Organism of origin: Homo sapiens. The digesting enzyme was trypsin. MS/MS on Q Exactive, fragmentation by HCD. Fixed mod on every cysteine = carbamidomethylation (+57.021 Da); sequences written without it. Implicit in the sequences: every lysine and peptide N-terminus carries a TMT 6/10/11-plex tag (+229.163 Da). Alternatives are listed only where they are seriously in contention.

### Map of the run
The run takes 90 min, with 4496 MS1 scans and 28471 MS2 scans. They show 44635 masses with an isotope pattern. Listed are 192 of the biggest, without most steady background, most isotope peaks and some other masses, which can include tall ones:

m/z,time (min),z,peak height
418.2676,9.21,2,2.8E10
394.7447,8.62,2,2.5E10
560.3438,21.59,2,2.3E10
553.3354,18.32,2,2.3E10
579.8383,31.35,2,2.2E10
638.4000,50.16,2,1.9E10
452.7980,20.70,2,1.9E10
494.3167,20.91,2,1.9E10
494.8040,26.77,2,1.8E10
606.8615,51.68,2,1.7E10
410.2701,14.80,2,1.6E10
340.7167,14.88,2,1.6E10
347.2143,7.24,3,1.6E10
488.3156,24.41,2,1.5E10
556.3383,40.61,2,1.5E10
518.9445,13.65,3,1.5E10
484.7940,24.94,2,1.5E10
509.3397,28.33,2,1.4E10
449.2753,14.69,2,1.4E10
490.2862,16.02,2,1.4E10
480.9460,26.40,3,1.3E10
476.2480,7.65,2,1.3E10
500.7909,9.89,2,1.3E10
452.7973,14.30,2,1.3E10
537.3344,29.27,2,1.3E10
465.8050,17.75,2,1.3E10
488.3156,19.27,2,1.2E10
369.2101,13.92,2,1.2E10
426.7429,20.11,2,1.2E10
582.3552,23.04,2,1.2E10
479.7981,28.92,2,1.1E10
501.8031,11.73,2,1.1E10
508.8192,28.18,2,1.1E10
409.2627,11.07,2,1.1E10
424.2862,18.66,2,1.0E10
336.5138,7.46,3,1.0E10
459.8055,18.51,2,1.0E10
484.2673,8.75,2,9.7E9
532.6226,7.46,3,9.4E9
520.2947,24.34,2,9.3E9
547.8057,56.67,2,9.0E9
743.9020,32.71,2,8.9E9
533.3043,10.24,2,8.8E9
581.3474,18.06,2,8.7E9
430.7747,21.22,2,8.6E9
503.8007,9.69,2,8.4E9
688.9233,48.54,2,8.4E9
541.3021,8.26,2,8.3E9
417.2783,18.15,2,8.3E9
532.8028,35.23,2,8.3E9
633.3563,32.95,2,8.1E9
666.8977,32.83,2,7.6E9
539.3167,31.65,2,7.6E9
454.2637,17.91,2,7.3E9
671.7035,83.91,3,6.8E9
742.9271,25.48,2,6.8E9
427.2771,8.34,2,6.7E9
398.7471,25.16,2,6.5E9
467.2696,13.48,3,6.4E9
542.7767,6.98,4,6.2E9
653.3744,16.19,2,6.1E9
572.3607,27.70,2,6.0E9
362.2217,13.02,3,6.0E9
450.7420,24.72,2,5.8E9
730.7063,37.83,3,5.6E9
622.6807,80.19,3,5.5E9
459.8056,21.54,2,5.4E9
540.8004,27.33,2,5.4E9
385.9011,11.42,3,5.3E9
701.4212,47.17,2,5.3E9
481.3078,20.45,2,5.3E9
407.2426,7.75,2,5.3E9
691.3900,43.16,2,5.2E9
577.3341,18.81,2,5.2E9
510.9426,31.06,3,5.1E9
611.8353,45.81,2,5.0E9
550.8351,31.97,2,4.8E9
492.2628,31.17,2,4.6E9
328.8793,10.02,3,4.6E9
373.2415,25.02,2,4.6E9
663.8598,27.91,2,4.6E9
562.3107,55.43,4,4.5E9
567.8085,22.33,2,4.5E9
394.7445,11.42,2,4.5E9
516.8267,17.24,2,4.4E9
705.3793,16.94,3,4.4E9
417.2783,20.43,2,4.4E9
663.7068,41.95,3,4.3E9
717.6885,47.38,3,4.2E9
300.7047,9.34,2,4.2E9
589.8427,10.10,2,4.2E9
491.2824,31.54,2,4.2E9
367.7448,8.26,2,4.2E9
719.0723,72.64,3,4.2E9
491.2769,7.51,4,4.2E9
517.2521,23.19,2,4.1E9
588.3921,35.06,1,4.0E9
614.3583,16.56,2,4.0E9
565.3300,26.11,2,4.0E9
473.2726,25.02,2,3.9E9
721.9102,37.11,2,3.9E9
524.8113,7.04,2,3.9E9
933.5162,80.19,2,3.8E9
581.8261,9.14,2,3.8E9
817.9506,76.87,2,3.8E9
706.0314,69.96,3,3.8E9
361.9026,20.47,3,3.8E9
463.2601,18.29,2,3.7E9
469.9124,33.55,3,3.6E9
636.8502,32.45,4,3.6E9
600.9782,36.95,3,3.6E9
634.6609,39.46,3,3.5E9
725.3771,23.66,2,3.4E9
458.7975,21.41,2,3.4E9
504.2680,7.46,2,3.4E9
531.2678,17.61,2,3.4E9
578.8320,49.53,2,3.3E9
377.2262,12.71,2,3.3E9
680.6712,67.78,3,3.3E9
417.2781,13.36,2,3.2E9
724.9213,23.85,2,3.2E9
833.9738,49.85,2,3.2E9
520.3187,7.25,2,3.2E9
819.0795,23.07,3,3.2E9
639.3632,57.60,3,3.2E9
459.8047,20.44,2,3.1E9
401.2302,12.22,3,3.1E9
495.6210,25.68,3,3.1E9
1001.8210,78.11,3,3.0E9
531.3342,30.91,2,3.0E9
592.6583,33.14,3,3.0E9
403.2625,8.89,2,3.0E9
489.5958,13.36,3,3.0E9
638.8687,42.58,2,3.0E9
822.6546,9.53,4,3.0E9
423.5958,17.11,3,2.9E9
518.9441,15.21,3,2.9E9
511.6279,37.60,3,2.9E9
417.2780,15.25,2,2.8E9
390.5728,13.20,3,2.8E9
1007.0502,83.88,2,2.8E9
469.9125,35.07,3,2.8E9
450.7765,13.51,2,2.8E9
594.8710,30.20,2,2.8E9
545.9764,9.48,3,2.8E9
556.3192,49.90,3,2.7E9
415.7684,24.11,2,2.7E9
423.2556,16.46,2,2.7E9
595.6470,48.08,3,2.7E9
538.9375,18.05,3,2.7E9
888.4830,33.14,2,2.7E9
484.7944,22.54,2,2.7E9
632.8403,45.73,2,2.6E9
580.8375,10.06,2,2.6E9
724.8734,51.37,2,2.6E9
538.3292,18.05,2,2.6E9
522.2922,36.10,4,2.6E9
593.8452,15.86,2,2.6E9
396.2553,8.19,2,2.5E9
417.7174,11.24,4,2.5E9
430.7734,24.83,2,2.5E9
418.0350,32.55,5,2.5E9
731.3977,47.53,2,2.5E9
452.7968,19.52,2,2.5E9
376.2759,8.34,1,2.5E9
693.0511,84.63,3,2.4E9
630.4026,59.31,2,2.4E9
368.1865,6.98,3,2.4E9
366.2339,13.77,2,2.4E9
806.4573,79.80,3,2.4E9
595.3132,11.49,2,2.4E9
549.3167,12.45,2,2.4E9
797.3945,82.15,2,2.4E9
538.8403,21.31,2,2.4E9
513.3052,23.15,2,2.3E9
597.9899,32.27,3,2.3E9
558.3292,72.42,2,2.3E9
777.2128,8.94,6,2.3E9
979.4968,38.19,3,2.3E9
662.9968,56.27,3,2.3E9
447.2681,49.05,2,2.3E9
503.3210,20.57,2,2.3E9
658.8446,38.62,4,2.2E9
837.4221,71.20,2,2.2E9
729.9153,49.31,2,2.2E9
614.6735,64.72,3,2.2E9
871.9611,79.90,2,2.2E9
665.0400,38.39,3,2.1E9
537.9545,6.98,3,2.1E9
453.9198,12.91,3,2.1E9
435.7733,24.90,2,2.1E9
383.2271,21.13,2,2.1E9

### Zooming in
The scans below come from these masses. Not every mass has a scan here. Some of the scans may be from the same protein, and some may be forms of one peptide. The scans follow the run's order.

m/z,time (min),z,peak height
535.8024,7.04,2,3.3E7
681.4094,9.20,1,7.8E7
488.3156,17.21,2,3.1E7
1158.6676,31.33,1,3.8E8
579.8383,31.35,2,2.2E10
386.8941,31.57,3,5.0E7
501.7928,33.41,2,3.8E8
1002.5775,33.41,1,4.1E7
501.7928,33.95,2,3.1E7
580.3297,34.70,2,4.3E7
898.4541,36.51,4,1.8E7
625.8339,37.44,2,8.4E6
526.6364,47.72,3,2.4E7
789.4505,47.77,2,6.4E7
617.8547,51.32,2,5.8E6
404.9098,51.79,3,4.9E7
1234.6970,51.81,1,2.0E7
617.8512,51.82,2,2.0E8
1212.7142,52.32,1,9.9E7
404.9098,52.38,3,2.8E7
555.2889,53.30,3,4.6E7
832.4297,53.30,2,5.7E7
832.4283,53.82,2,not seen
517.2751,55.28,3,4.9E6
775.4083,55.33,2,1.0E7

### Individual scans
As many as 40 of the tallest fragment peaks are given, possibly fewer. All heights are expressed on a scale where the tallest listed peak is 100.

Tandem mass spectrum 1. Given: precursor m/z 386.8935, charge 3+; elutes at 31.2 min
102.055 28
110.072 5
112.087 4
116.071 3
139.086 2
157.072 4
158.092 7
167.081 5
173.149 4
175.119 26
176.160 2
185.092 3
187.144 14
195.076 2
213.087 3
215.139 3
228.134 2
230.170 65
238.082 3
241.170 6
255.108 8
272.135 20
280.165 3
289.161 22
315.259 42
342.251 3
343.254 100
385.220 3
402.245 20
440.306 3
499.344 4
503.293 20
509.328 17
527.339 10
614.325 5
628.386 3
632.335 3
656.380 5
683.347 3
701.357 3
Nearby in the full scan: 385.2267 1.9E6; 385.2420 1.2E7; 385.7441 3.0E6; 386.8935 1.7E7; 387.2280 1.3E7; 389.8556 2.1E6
Best candidate: IPSETLNR (99%)
Source protein: Transforming growth factor-beta-induced protein ig-h3 (TGFBI, Q15582)
Fragment annotation: 102.055: immonium E | 112.087: immonium R-NH3 | 158.092: y1-NH3 | 167.081: internal PS-H2O | 175.119: y1 | 185.092: internal PS | 187.144: internal TL-CO | 215.139: internal TL | 228.134: internal LN | 230.170: cleaved tag | 272.135: y2-NH3 | 289.161: y2 | 315.259: a1 | 343.254: b1 | 385.220: y3-NH3 | 402.245: y3 | 440.306: b2 | 499.344: a3 | 503.293: y4 | 509.328: b3-H2O | 527.339: b3 | 614.325: y5-H2O | 628.386: a4 | 632.335: y5 | 656.380: b4 | 701.357: y6-H2O

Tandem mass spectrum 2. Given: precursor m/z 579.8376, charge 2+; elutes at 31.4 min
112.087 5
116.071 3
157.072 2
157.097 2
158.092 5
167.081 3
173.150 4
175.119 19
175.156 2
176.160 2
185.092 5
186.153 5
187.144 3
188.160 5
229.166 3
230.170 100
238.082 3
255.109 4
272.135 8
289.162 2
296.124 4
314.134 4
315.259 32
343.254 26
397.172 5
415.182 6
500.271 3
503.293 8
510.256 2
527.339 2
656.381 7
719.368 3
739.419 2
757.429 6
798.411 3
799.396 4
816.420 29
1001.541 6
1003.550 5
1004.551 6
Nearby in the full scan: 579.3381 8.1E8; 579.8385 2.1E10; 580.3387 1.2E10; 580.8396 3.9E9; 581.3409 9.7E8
The same neutral mass as scan 1, at another charge and at about the same time. Recurring here: scan 1's b1, b3, b4, y1, y2 and y4.
Best candidate: IPSETLNR (99%)
Source protein: Transforming growth factor-beta-induced protein ig-h3 (TGFBI, Q15582)
Fragment annotation: 112.087: immonium R-NH3 | 157.097: internal PS-CO | 158.092: y1-NH3 | 167.081: internal PS-H2O | 175.119: y1 | 185.092: internal PS | 230.170: cleaved tag | 272.135: y2-NH3 | 289.162: y2 | 296.124: internal PSE-H2O | 314.134: internal PSE | 315.259: a1 | 343.254: b1 | 415.182: internal PSET | 503.293: y4 | 527.339: b3 | 656.381: b4 | 719.368: y6 | 739.419: b5-H2O | 757.429: b5 | 798.411: y7-H2O | 799.396: y7-NH3 | 816.420: y7

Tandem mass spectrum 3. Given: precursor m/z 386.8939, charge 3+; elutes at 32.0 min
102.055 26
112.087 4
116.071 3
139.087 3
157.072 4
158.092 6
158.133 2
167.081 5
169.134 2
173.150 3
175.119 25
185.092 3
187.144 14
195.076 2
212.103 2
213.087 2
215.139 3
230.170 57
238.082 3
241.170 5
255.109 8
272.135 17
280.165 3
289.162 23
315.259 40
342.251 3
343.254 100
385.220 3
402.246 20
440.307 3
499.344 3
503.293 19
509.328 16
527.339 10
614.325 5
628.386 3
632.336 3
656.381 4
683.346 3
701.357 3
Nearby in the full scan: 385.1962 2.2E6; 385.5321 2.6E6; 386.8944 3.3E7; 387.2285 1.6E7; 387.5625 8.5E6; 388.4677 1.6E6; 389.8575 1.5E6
The same neutral mass as scan 2, at another charge. The peaks in common include scan 2's b1, b3, b4, y1, y2 and y4.
Best candidate: IPSETLNR (99%)
Source protein: Transforming growth factor-beta-induced protein ig-h3 (TGFBI, Q15582)
Fragment annotation: 102.055: immonium E | 112.087: immonium R-NH3 | 158.092: y1-NH3 | 167.081: internal PS-H2O | 175.119: y1 | 185.092: internal PS | 187.144: internal TL-CO | 215.139: internal TL | 230.170: cleaved tag | 272.135: y2-NH3 | 289.162: y2 | 315.259: a1 | 343.254: b1 | 385.220: y3-NH3 | 402.246: y3 | 440.307: b2 | 499.344: a3 | 503.293: y4 | 509.328: b3-H2O | 527.339: b3 | 614.325: y5-H2O | 628.386: a4 | 632.336: y5 | 656.381: b4 | 701.357: y6-H2O

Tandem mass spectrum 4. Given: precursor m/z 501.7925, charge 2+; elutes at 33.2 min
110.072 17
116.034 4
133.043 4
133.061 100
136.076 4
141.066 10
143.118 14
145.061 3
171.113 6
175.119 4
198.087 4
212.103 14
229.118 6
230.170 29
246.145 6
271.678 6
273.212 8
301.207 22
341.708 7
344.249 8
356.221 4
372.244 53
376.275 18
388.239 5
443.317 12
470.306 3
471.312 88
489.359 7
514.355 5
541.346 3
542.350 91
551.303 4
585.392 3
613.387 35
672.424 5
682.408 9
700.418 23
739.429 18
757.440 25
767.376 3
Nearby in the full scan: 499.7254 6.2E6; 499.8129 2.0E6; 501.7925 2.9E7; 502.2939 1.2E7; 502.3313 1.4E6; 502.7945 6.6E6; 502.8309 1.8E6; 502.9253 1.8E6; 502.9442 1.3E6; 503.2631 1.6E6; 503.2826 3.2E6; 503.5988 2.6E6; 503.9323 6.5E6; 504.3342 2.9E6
Best candidate: AAVAASGLN (99%)
Source protein: Transforming growth factor-beta-induced protein ig-h3 (TGFBI, Q15582)
Fragment annotation: 116.034: y1-NH3 | 133.061: y1 | 143.118: internal AV-CO | 145.061: internal SG | 171.113: internal AV | 229.118: y2-NH3 | 230.170: cleaved tag | 246.145: y2 | 273.212: a1 | 301.207: b1 | 344.249: a2 | 372.244: b2 | 443.317: a3 | 471.312: b3 | 514.355: a4 | 542.350: b4 | 585.392: a5 | 613.387: b5 | 672.424: a6 | 682.408: b6-H2O | 700.418: b6 | 739.429: b7-H2O | 757.440: b7

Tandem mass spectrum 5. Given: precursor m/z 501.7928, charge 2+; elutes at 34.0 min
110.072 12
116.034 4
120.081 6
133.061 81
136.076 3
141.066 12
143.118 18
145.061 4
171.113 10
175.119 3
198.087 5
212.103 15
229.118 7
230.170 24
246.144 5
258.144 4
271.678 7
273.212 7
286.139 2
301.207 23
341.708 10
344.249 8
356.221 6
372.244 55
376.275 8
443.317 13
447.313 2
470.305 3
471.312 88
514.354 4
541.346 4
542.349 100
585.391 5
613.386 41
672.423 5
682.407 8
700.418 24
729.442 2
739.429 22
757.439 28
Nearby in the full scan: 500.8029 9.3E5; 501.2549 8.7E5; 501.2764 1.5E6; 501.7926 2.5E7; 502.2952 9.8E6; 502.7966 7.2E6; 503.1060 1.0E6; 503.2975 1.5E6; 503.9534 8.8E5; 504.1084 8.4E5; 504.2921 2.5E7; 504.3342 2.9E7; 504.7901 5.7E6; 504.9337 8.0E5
The same precursor as scan 4. Shared peaks include scan 4's b2, b3, b4, b5, b6, b7, y1 and y2.
Best candidate: AAVAASGLN (99%)
Source protein: Transforming growth factor-beta-induced protein ig-h3 (TGFBI, Q15582)
Fragment annotation: 116.034: y1-NH3 | 133.061: y1 | 143.118: internal AV-CO | 145.061: internal SG | 171.113: internal AV | 229.118: y2-NH3 | 230.170: cleaved tag | 246.144: y2 | 258.144: internal SGL | 273.212: a1 | 286.139: y3-NH3 | 301.207: b1 | 344.249: a2 | 372.244: b2 | 443.317: a3 | 471.312: b3 | 514.354: a4 | 542.349: b4 | 585.391: a5 | 613.386: b5 | 672.423: a6 | 682.407: b6-H2O | 700.418: b6 | 729.442: a7 | 739.429: b7-H2O | 757.439: b7

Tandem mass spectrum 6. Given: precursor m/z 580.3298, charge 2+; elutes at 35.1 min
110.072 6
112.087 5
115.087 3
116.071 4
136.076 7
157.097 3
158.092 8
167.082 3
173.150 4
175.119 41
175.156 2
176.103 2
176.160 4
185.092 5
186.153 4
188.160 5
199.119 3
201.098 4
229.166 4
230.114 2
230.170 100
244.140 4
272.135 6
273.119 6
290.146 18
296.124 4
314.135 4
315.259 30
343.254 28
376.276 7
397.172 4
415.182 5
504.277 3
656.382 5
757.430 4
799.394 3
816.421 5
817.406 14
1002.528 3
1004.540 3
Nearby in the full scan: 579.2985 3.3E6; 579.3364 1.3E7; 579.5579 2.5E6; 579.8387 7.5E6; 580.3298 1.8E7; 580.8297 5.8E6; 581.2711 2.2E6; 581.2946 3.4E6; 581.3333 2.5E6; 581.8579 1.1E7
Against scan 2, the neutral mass is about 0.98 Da heavier. Recurring here: scan 2's b1, b4, b5 and y1. Shifted by that mass: that scan's y2 to 290.146, y4 to 504.277, y7 to 817.406.
Best candidate: IPSETLN[Deamidated]R (99%)
Source protein: Transforming growth factor-beta-induced protein ig-h3 (TGFBI, Q15582)
Fragment annotation: 112.087: immonium R-NH3 | 157.097: internal PS-CO | 158.092: y1-NH3 | 167.082: internal PS-H2O | 175.119: y1 | 185.092: internal PS | 230.170: cleaved tag | 272.135: y2-H2O | 273.119: y2-NH3 | 290.146: y2 | 296.124: internal PSE-H2O | 314.135: internal PSE | 315.259: a1 | 343.254: b1 | 415.182: internal PSET | 504.277: y4 | 656.382: b4 | 757.430: b5 | 799.394: y7-H2O | 817.406: y7

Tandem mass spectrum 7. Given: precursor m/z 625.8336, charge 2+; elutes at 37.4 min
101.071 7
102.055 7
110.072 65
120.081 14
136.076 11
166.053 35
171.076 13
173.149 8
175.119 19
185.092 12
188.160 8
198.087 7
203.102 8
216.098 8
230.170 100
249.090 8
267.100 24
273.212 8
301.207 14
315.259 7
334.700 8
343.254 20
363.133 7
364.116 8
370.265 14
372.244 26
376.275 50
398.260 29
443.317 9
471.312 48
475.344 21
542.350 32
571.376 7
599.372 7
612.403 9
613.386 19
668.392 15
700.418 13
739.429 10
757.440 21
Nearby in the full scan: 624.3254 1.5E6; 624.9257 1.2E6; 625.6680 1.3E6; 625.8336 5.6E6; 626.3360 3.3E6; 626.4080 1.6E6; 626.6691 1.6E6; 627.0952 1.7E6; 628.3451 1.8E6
Compared with scan 5, the neutral mass is about 248.08 Da heavier. Shared peaks include scan 5's b1, b2, b3, b4, b5, b6 and b7.
Best candidate: AAVAASGLNTM[Oxidation] (99%)
Source protein: Transforming growth factor-beta-induced protein ig-h3 (TGFBI, Q15582)
Fragment annotation: 102.055: y1-CH4SO | 166.053: y1 | 198.087: internal ASG-H2O | 203.102: y2-CH4SO | 216.098: internal ASG | 230.170: cleaved tag | 249.090: y2-H2O | 267.100: y2 | 273.212: a1 | 301.207: b1 | 363.133: y3-H2O | 364.116: y3-NH3 | 372.244: b2 | 443.317: a3 | 471.312: b3 | 542.350: b4 | 613.386: b5 | 700.418: b6 | 739.429: b7-H2O | 757.440: b7

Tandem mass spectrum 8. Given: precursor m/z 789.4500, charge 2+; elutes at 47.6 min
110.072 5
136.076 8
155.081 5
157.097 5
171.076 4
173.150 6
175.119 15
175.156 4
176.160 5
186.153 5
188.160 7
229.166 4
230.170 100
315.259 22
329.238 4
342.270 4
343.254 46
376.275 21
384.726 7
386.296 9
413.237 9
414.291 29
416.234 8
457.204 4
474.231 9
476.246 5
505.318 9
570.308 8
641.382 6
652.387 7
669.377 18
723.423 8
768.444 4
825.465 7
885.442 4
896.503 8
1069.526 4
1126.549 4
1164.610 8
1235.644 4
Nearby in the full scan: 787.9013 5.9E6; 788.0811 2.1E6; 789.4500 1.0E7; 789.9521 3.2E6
Best candidate: LAPTNEAFEK (99%)
Source protein: Transforming growth factor-beta-induced protein ig-h3 (TGFBI, Q15582)
Fragment annotation: 230.170: cleaved tag | 315.259: a1 | 343.254: b1 | 376.275: y1 | 386.296: a2 | 414.291: b2 | 505.318: y2 | 652.387: y3 | 723.423: y4 | 1164.610: y8 | 1235.644: y9

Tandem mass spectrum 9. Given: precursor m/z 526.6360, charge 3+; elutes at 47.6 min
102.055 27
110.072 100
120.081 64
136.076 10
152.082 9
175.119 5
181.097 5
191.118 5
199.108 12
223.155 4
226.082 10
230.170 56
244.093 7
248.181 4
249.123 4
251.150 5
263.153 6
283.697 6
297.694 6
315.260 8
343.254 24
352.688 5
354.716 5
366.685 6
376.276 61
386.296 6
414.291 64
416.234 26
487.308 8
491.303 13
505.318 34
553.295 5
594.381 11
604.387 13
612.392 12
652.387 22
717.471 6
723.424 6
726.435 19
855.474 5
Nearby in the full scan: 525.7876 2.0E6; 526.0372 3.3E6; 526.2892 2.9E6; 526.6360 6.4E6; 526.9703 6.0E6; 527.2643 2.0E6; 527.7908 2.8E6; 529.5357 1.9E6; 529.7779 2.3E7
Same neutral mass as scan 8, in a different charge state and at about the same time. The peaks in common include scan 8's b1, b2, y1, y2, y3 and y4.
Best candidate: LAPTNEAFEK (99%)
Source protein: Transforming growth factor-beta-induced protein ig-h3 (TGFBI, Q15582)
Fragment annotation: 102.055: immonium E | 120.081: immonium F | 181.097: internal PT-H2O | 199.108: internal PT | 226.082: internal NE-H2O | 230.170: cleaved tag | 244.093: internal NE | 315.260: a1 | 343.254: b1 | 376.276: y1 | 386.296: a2 | 414.291: b2 | 487.308: y2-H2O | 505.318: y2 | 594.381: b4-H2O | 612.392: b4 | 652.387: y3 | 723.424: y4 | 726.435: b5 | 855.474: b6

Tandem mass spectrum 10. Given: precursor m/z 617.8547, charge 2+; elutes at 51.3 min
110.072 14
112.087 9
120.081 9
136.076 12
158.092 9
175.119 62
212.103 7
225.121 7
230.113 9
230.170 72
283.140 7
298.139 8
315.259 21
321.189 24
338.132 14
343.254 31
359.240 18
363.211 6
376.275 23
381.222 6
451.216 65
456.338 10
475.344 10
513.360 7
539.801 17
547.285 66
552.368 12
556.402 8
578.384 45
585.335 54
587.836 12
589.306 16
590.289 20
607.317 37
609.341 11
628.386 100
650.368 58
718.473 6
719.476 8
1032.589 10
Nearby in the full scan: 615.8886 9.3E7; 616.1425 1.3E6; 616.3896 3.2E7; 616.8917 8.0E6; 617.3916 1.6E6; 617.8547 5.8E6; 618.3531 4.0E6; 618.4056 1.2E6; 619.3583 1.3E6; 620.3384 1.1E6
Best candidate: ILGDPEALR + a sodium ion in place of a proton (+21.982 Da) (site open) (90%)
Source protein: Transforming growth factor-beta-induced protein ig-h3 (TGFBI, Q15582)
Fragment annotation: 112.087: immonium R-NH3 | 158.092: y1-NH3 | 175.119: y1 | 230.170: cleaved tag | 315.259: a1 | 343.254: b1 | 359.240: y3 | 456.338: b2 | 513.360: b3 | 589.306: y5-H2O | 590.289: y5-NH3 | 607.317: y5 | 609.341: parent-NH3++ | 628.386: b4

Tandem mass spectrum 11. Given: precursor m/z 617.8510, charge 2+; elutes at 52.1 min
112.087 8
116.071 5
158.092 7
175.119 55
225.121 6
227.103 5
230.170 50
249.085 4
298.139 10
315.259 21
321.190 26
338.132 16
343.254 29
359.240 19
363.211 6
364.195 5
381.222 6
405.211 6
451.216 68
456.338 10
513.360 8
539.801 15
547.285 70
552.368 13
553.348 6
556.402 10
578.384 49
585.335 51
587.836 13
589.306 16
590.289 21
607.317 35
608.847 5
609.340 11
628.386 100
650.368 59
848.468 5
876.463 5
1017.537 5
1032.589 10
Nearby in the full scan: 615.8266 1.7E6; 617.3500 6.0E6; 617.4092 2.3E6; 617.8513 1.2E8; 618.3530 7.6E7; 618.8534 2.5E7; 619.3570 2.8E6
Same precursor as scan 10. A modification may sit on another residue here, which would move the fragments between the two sites. The peaks in common include that scan's b1, b2, b3, y1 and y3.
Best candidate: ILGDPEALR with a sodium ion in place of a proton (+21.982 Da); the site is not settled (90%)
Source protein: Transforming growth factor-beta-induced protein ig-h3 (TGFBI, Q15582)
Fragment annotation: 112.087: immonium R-NH3 | 158.092: y1-NH3 | 175.119: y1 | 230.170: cleaved tag | 298.139: internal PEA | 315.259: a1 | 343.254: b1 | 359.240: y3 | 456.338: b2 | 513.360: b3 | 585.335: y5 | 608.847: parent-H2O++ | 609.340: parent-NH3++ | 650.368: b4 | 848.468: a6 | 876.463: b6

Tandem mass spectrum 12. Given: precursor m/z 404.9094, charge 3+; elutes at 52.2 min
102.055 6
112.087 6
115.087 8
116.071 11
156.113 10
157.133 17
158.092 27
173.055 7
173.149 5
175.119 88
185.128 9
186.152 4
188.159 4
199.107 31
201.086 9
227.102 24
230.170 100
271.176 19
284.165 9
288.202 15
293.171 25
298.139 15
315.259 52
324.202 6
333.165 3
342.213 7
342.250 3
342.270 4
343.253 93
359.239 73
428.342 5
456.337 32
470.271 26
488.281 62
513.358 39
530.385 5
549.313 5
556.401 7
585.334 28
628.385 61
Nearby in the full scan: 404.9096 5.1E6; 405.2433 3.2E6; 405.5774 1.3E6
Against scan 11, the neutral mass is about 21.98 Da lighter. The peaks in common include scan 11's b1, b2, b3, y1, y3 and y5. Shifted by that mass: scan 11's b4 to 628.385.
Best candidate: ILGDPEALR (99%)
Source protein: Transforming growth factor-beta-induced protein ig-h3 (TGFBI, Q15582)
Fragment annotation: 102.055: immonium E | 112.087: immonium R-NH3 | 157.133: internal AL-CO | 158.092: y1-NH3 | 173.055: internal GD | 175.119: y1 | 185.128: internal AL | 199.107: internal PE-CO | 201.086: internal EA | 227.102: internal PE | 230.170: cleaved tag | 271.176: y2-NH3 | 284.165: y5-H2O++ | 288.202: y2 | 293.171: y5++ | 298.139: internal PEA | 315.259: a1 | 342.213: y3-NH3 | 343.253: b1 | 359.239: y3 | 428.342: a2 | 456.337: b2 | 470.271: y4-H2O | 488.281: y4 | 513.358: b3 | 585.334: y5 | 628.385: b4

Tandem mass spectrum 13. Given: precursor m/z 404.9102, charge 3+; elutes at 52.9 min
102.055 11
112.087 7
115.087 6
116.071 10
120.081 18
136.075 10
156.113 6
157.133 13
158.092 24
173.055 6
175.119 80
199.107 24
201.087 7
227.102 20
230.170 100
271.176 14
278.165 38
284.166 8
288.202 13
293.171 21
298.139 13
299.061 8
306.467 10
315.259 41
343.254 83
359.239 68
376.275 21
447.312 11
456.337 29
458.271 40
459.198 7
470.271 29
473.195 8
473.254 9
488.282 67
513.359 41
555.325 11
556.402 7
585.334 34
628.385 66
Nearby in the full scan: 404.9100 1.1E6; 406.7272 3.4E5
The same precursor as scan 12. Shared peaks include scan 12's b3, b4, y1, y2, y3, y4, y5 and y5++.
Best candidate: ILGDPEALR (99%)
Source protein: Transforming growth factor-beta-induced protein ig-h3 (TGFBI, Q15582)
Fragment annotation: 102.055: immonium E | 112.087: immonium R-NH3 | 158.092: y1-NH3 | 173.055: internal GD | 175.119: y1 | 199.107: internal PE-CO | 201.087: internal EA | 227.102: internal PE | 230.170: cleaved tag | 271.176: y2-NH3 | 284.166: y5-H2O++ | 288.202: y2 | 293.171: y5++ | 298.139: internal PEA | 315.259: a1 | 343.254: b1 | 359.239: y3 | 456.337: b2 | 470.271: y4-H2O | 488.282: y4 | 513.359: b3 | 585.334: y5 | 628.385: b4

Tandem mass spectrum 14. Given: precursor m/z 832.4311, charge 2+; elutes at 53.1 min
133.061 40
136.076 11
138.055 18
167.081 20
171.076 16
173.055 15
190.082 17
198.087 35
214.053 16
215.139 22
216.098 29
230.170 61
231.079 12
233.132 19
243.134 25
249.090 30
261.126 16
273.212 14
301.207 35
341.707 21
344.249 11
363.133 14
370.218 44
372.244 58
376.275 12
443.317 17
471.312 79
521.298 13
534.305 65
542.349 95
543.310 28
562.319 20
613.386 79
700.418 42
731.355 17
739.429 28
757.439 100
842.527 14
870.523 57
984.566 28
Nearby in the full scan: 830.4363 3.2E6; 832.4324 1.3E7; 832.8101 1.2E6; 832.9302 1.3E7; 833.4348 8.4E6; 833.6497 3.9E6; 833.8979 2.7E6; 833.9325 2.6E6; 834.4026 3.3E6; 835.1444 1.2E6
Against scan 7, this peptide measures about 413.19 Da heavier. The peaks in common include that scan's b1, b2, b3, b4, b5, b6 and b7.
Best candidate: AAVAASGLNTM[Oxidation]LEGN (99%)
Source protein: Transforming growth factor-beta-induced protein ig-h3 (TGFBI, Q15582)
Fragment annotation: 133.061: y1 | 173.055: y2-NH3 | 190.082: y2 | 198.087: internal NT-H2O | 215.139: internal LE-CO | 216.098: internal NT | 230.170: cleaved tag | 231.079: internal TM[Oxidation]-H2O | 233.132: internal M[Oxidation]L-CO | 243.134: internal LE | 249.090: internal TM[Oxidation] | 261.126: internal M[Oxidation]L | 273.212: a1 | 301.207: b1 | 344.249: a2 | 363.133: internal NTM[Oxidation] | 372.244: b2 | 443.317: a3 | 471.312: b3 | 542.349: b4 | 613.386: b5 | 700.418: b6 | 739.429: b7-H2O | 757.439: b7 | 842.527: a8 | 870.523: b8 | 984.566: b9

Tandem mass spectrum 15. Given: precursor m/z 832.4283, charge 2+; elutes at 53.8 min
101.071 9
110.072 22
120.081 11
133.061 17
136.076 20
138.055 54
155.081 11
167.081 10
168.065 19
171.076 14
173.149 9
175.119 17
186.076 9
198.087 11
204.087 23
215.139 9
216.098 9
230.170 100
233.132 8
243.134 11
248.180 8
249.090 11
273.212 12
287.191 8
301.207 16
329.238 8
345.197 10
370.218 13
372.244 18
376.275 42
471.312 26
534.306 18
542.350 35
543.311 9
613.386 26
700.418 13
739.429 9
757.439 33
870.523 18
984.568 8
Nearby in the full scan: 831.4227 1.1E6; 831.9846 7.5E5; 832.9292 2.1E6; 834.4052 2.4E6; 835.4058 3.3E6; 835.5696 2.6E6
Same precursor as scan 14. The peaks in common include scan 14's b3, b4, b5, b6, b7, b8, b9 and y1.
Best candidate: AAVAASGLNTM[Oxidation]LEGN (99%)
Source protein: Transforming growth factor-beta-induced protein ig-h3 (TGFBI, Q15582)
Fragment annotation: 133.061: y1 | 198.087: internal ASG-H2O | 216.098: internal ASG | 230.170: cleaved tag | 273.212: a1 | 301.207: b1 | 372.244: b2 | 471.312: b3 | 542.350: b4 | 613.386: b5 | 700.418: b6 | 739.429: b7-H2O | 757.439: b7 | 870.523: b8 | 984.568: b9

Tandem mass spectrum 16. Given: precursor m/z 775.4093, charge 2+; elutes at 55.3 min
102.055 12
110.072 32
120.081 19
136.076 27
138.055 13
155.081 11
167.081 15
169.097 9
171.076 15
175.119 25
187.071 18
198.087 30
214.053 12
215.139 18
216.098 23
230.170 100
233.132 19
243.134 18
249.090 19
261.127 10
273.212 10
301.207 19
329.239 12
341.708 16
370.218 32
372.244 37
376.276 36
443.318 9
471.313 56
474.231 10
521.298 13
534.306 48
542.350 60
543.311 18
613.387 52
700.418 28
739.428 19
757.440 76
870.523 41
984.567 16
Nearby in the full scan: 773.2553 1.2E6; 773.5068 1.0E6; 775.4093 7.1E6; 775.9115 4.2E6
Compared with scan 15, this peptide measures about 114.04 Da lighter. Recurring here: that scan's b2, b3, b4, b5, b6, b7, b8 and b9.
Best candidate: AAVAASGLNTM[Oxidation]LEG (99%)
Source protein: Transforming growth factor-beta-induced protein ig-h3 (TGFBI, Q15582)
Fragment annotation: 102.055: immonium E | 187.071: y2-H2O | 198.087: internal NT-H2O | 215.139: internal LE-CO | 216.098: internal NT | 230.170: cleaved tag | 233.132: internal M[Oxidation]L-CO | 243.134: internal LE | 249.090: internal TM[Oxidation] | 261.127: internal M[Oxidation]L | 273.212: a1 | 301.207: b1 | 372.244: b2 | 443.318: a3 | 471.313: b3 | 542.350: b4 | 613.387: b5 | 700.418: b6 | 739.428: b7-H2O | 757.440: b7 | 870.523: b8 | 984.567: b9

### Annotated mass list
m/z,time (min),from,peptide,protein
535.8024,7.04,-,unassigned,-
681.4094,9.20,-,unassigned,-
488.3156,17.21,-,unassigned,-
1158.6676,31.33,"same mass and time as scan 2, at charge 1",IPSETLNR,TGFBI
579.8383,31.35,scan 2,IPSETLNR,TGFBI
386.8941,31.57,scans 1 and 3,IPSETLNR,TGFBI
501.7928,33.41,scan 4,AAVAASGLN,TGFBI
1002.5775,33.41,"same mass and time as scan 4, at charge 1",AAVAASGLN,TGFBI
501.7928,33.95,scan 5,AAVAASGLN,TGFBI
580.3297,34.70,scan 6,IPSETLN[Deamidated]R,TGFBI
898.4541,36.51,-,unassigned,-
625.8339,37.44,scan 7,AAVAASGLNTM[Oxidation],TGFBI
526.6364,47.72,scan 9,LAPTNEAFEK,TGFBI
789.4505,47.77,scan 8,LAPTNEAFEK,TGFBI
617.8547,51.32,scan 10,"ILGDPEALR and a sodium ion in place of a proton (+21.982 Da), position not fixed by the fragments",TGFBI
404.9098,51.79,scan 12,ILGDPEALR,TGFBI
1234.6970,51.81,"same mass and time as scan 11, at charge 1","ILGDPEALR and a sodium ion in place of a proton (+21.982 Da), position not fixed by the fragments",TGFBI
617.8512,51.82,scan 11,ILGDPEALR with a sodium ion in place of a proton (+21.982 Da); the site is not settled,TGFBI
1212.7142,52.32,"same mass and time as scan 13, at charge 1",ILGDPEALR,TGFBI
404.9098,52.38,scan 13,ILGDPEALR,TGFBI
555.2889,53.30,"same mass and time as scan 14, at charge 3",AAVAASGLNTM[Oxidation]LEGN,TGFBI
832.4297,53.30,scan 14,AAVAASGLNTM[Oxidation]LEGN,TGFBI
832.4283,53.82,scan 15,AAVAASGLNTM[Oxidation]LEGN,TGFBI
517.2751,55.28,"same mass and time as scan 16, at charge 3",AAVAASGLNTM[Oxidation]LEG,TGFBI
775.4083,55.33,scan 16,AAVAASGLNTM[Oxidation]LEG,TGFBI

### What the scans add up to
- Scans 1, 2, 3, 4, 5, 6, 7, 8, 9, 10, 11, 12, 13, 14, 15 and 16: 7 peptides of Transforming growth factor-beta-induced protein ig-h3 (TGFBI, Q15582). These scans cover residues 258-272 and 278-304 of its 683 residues.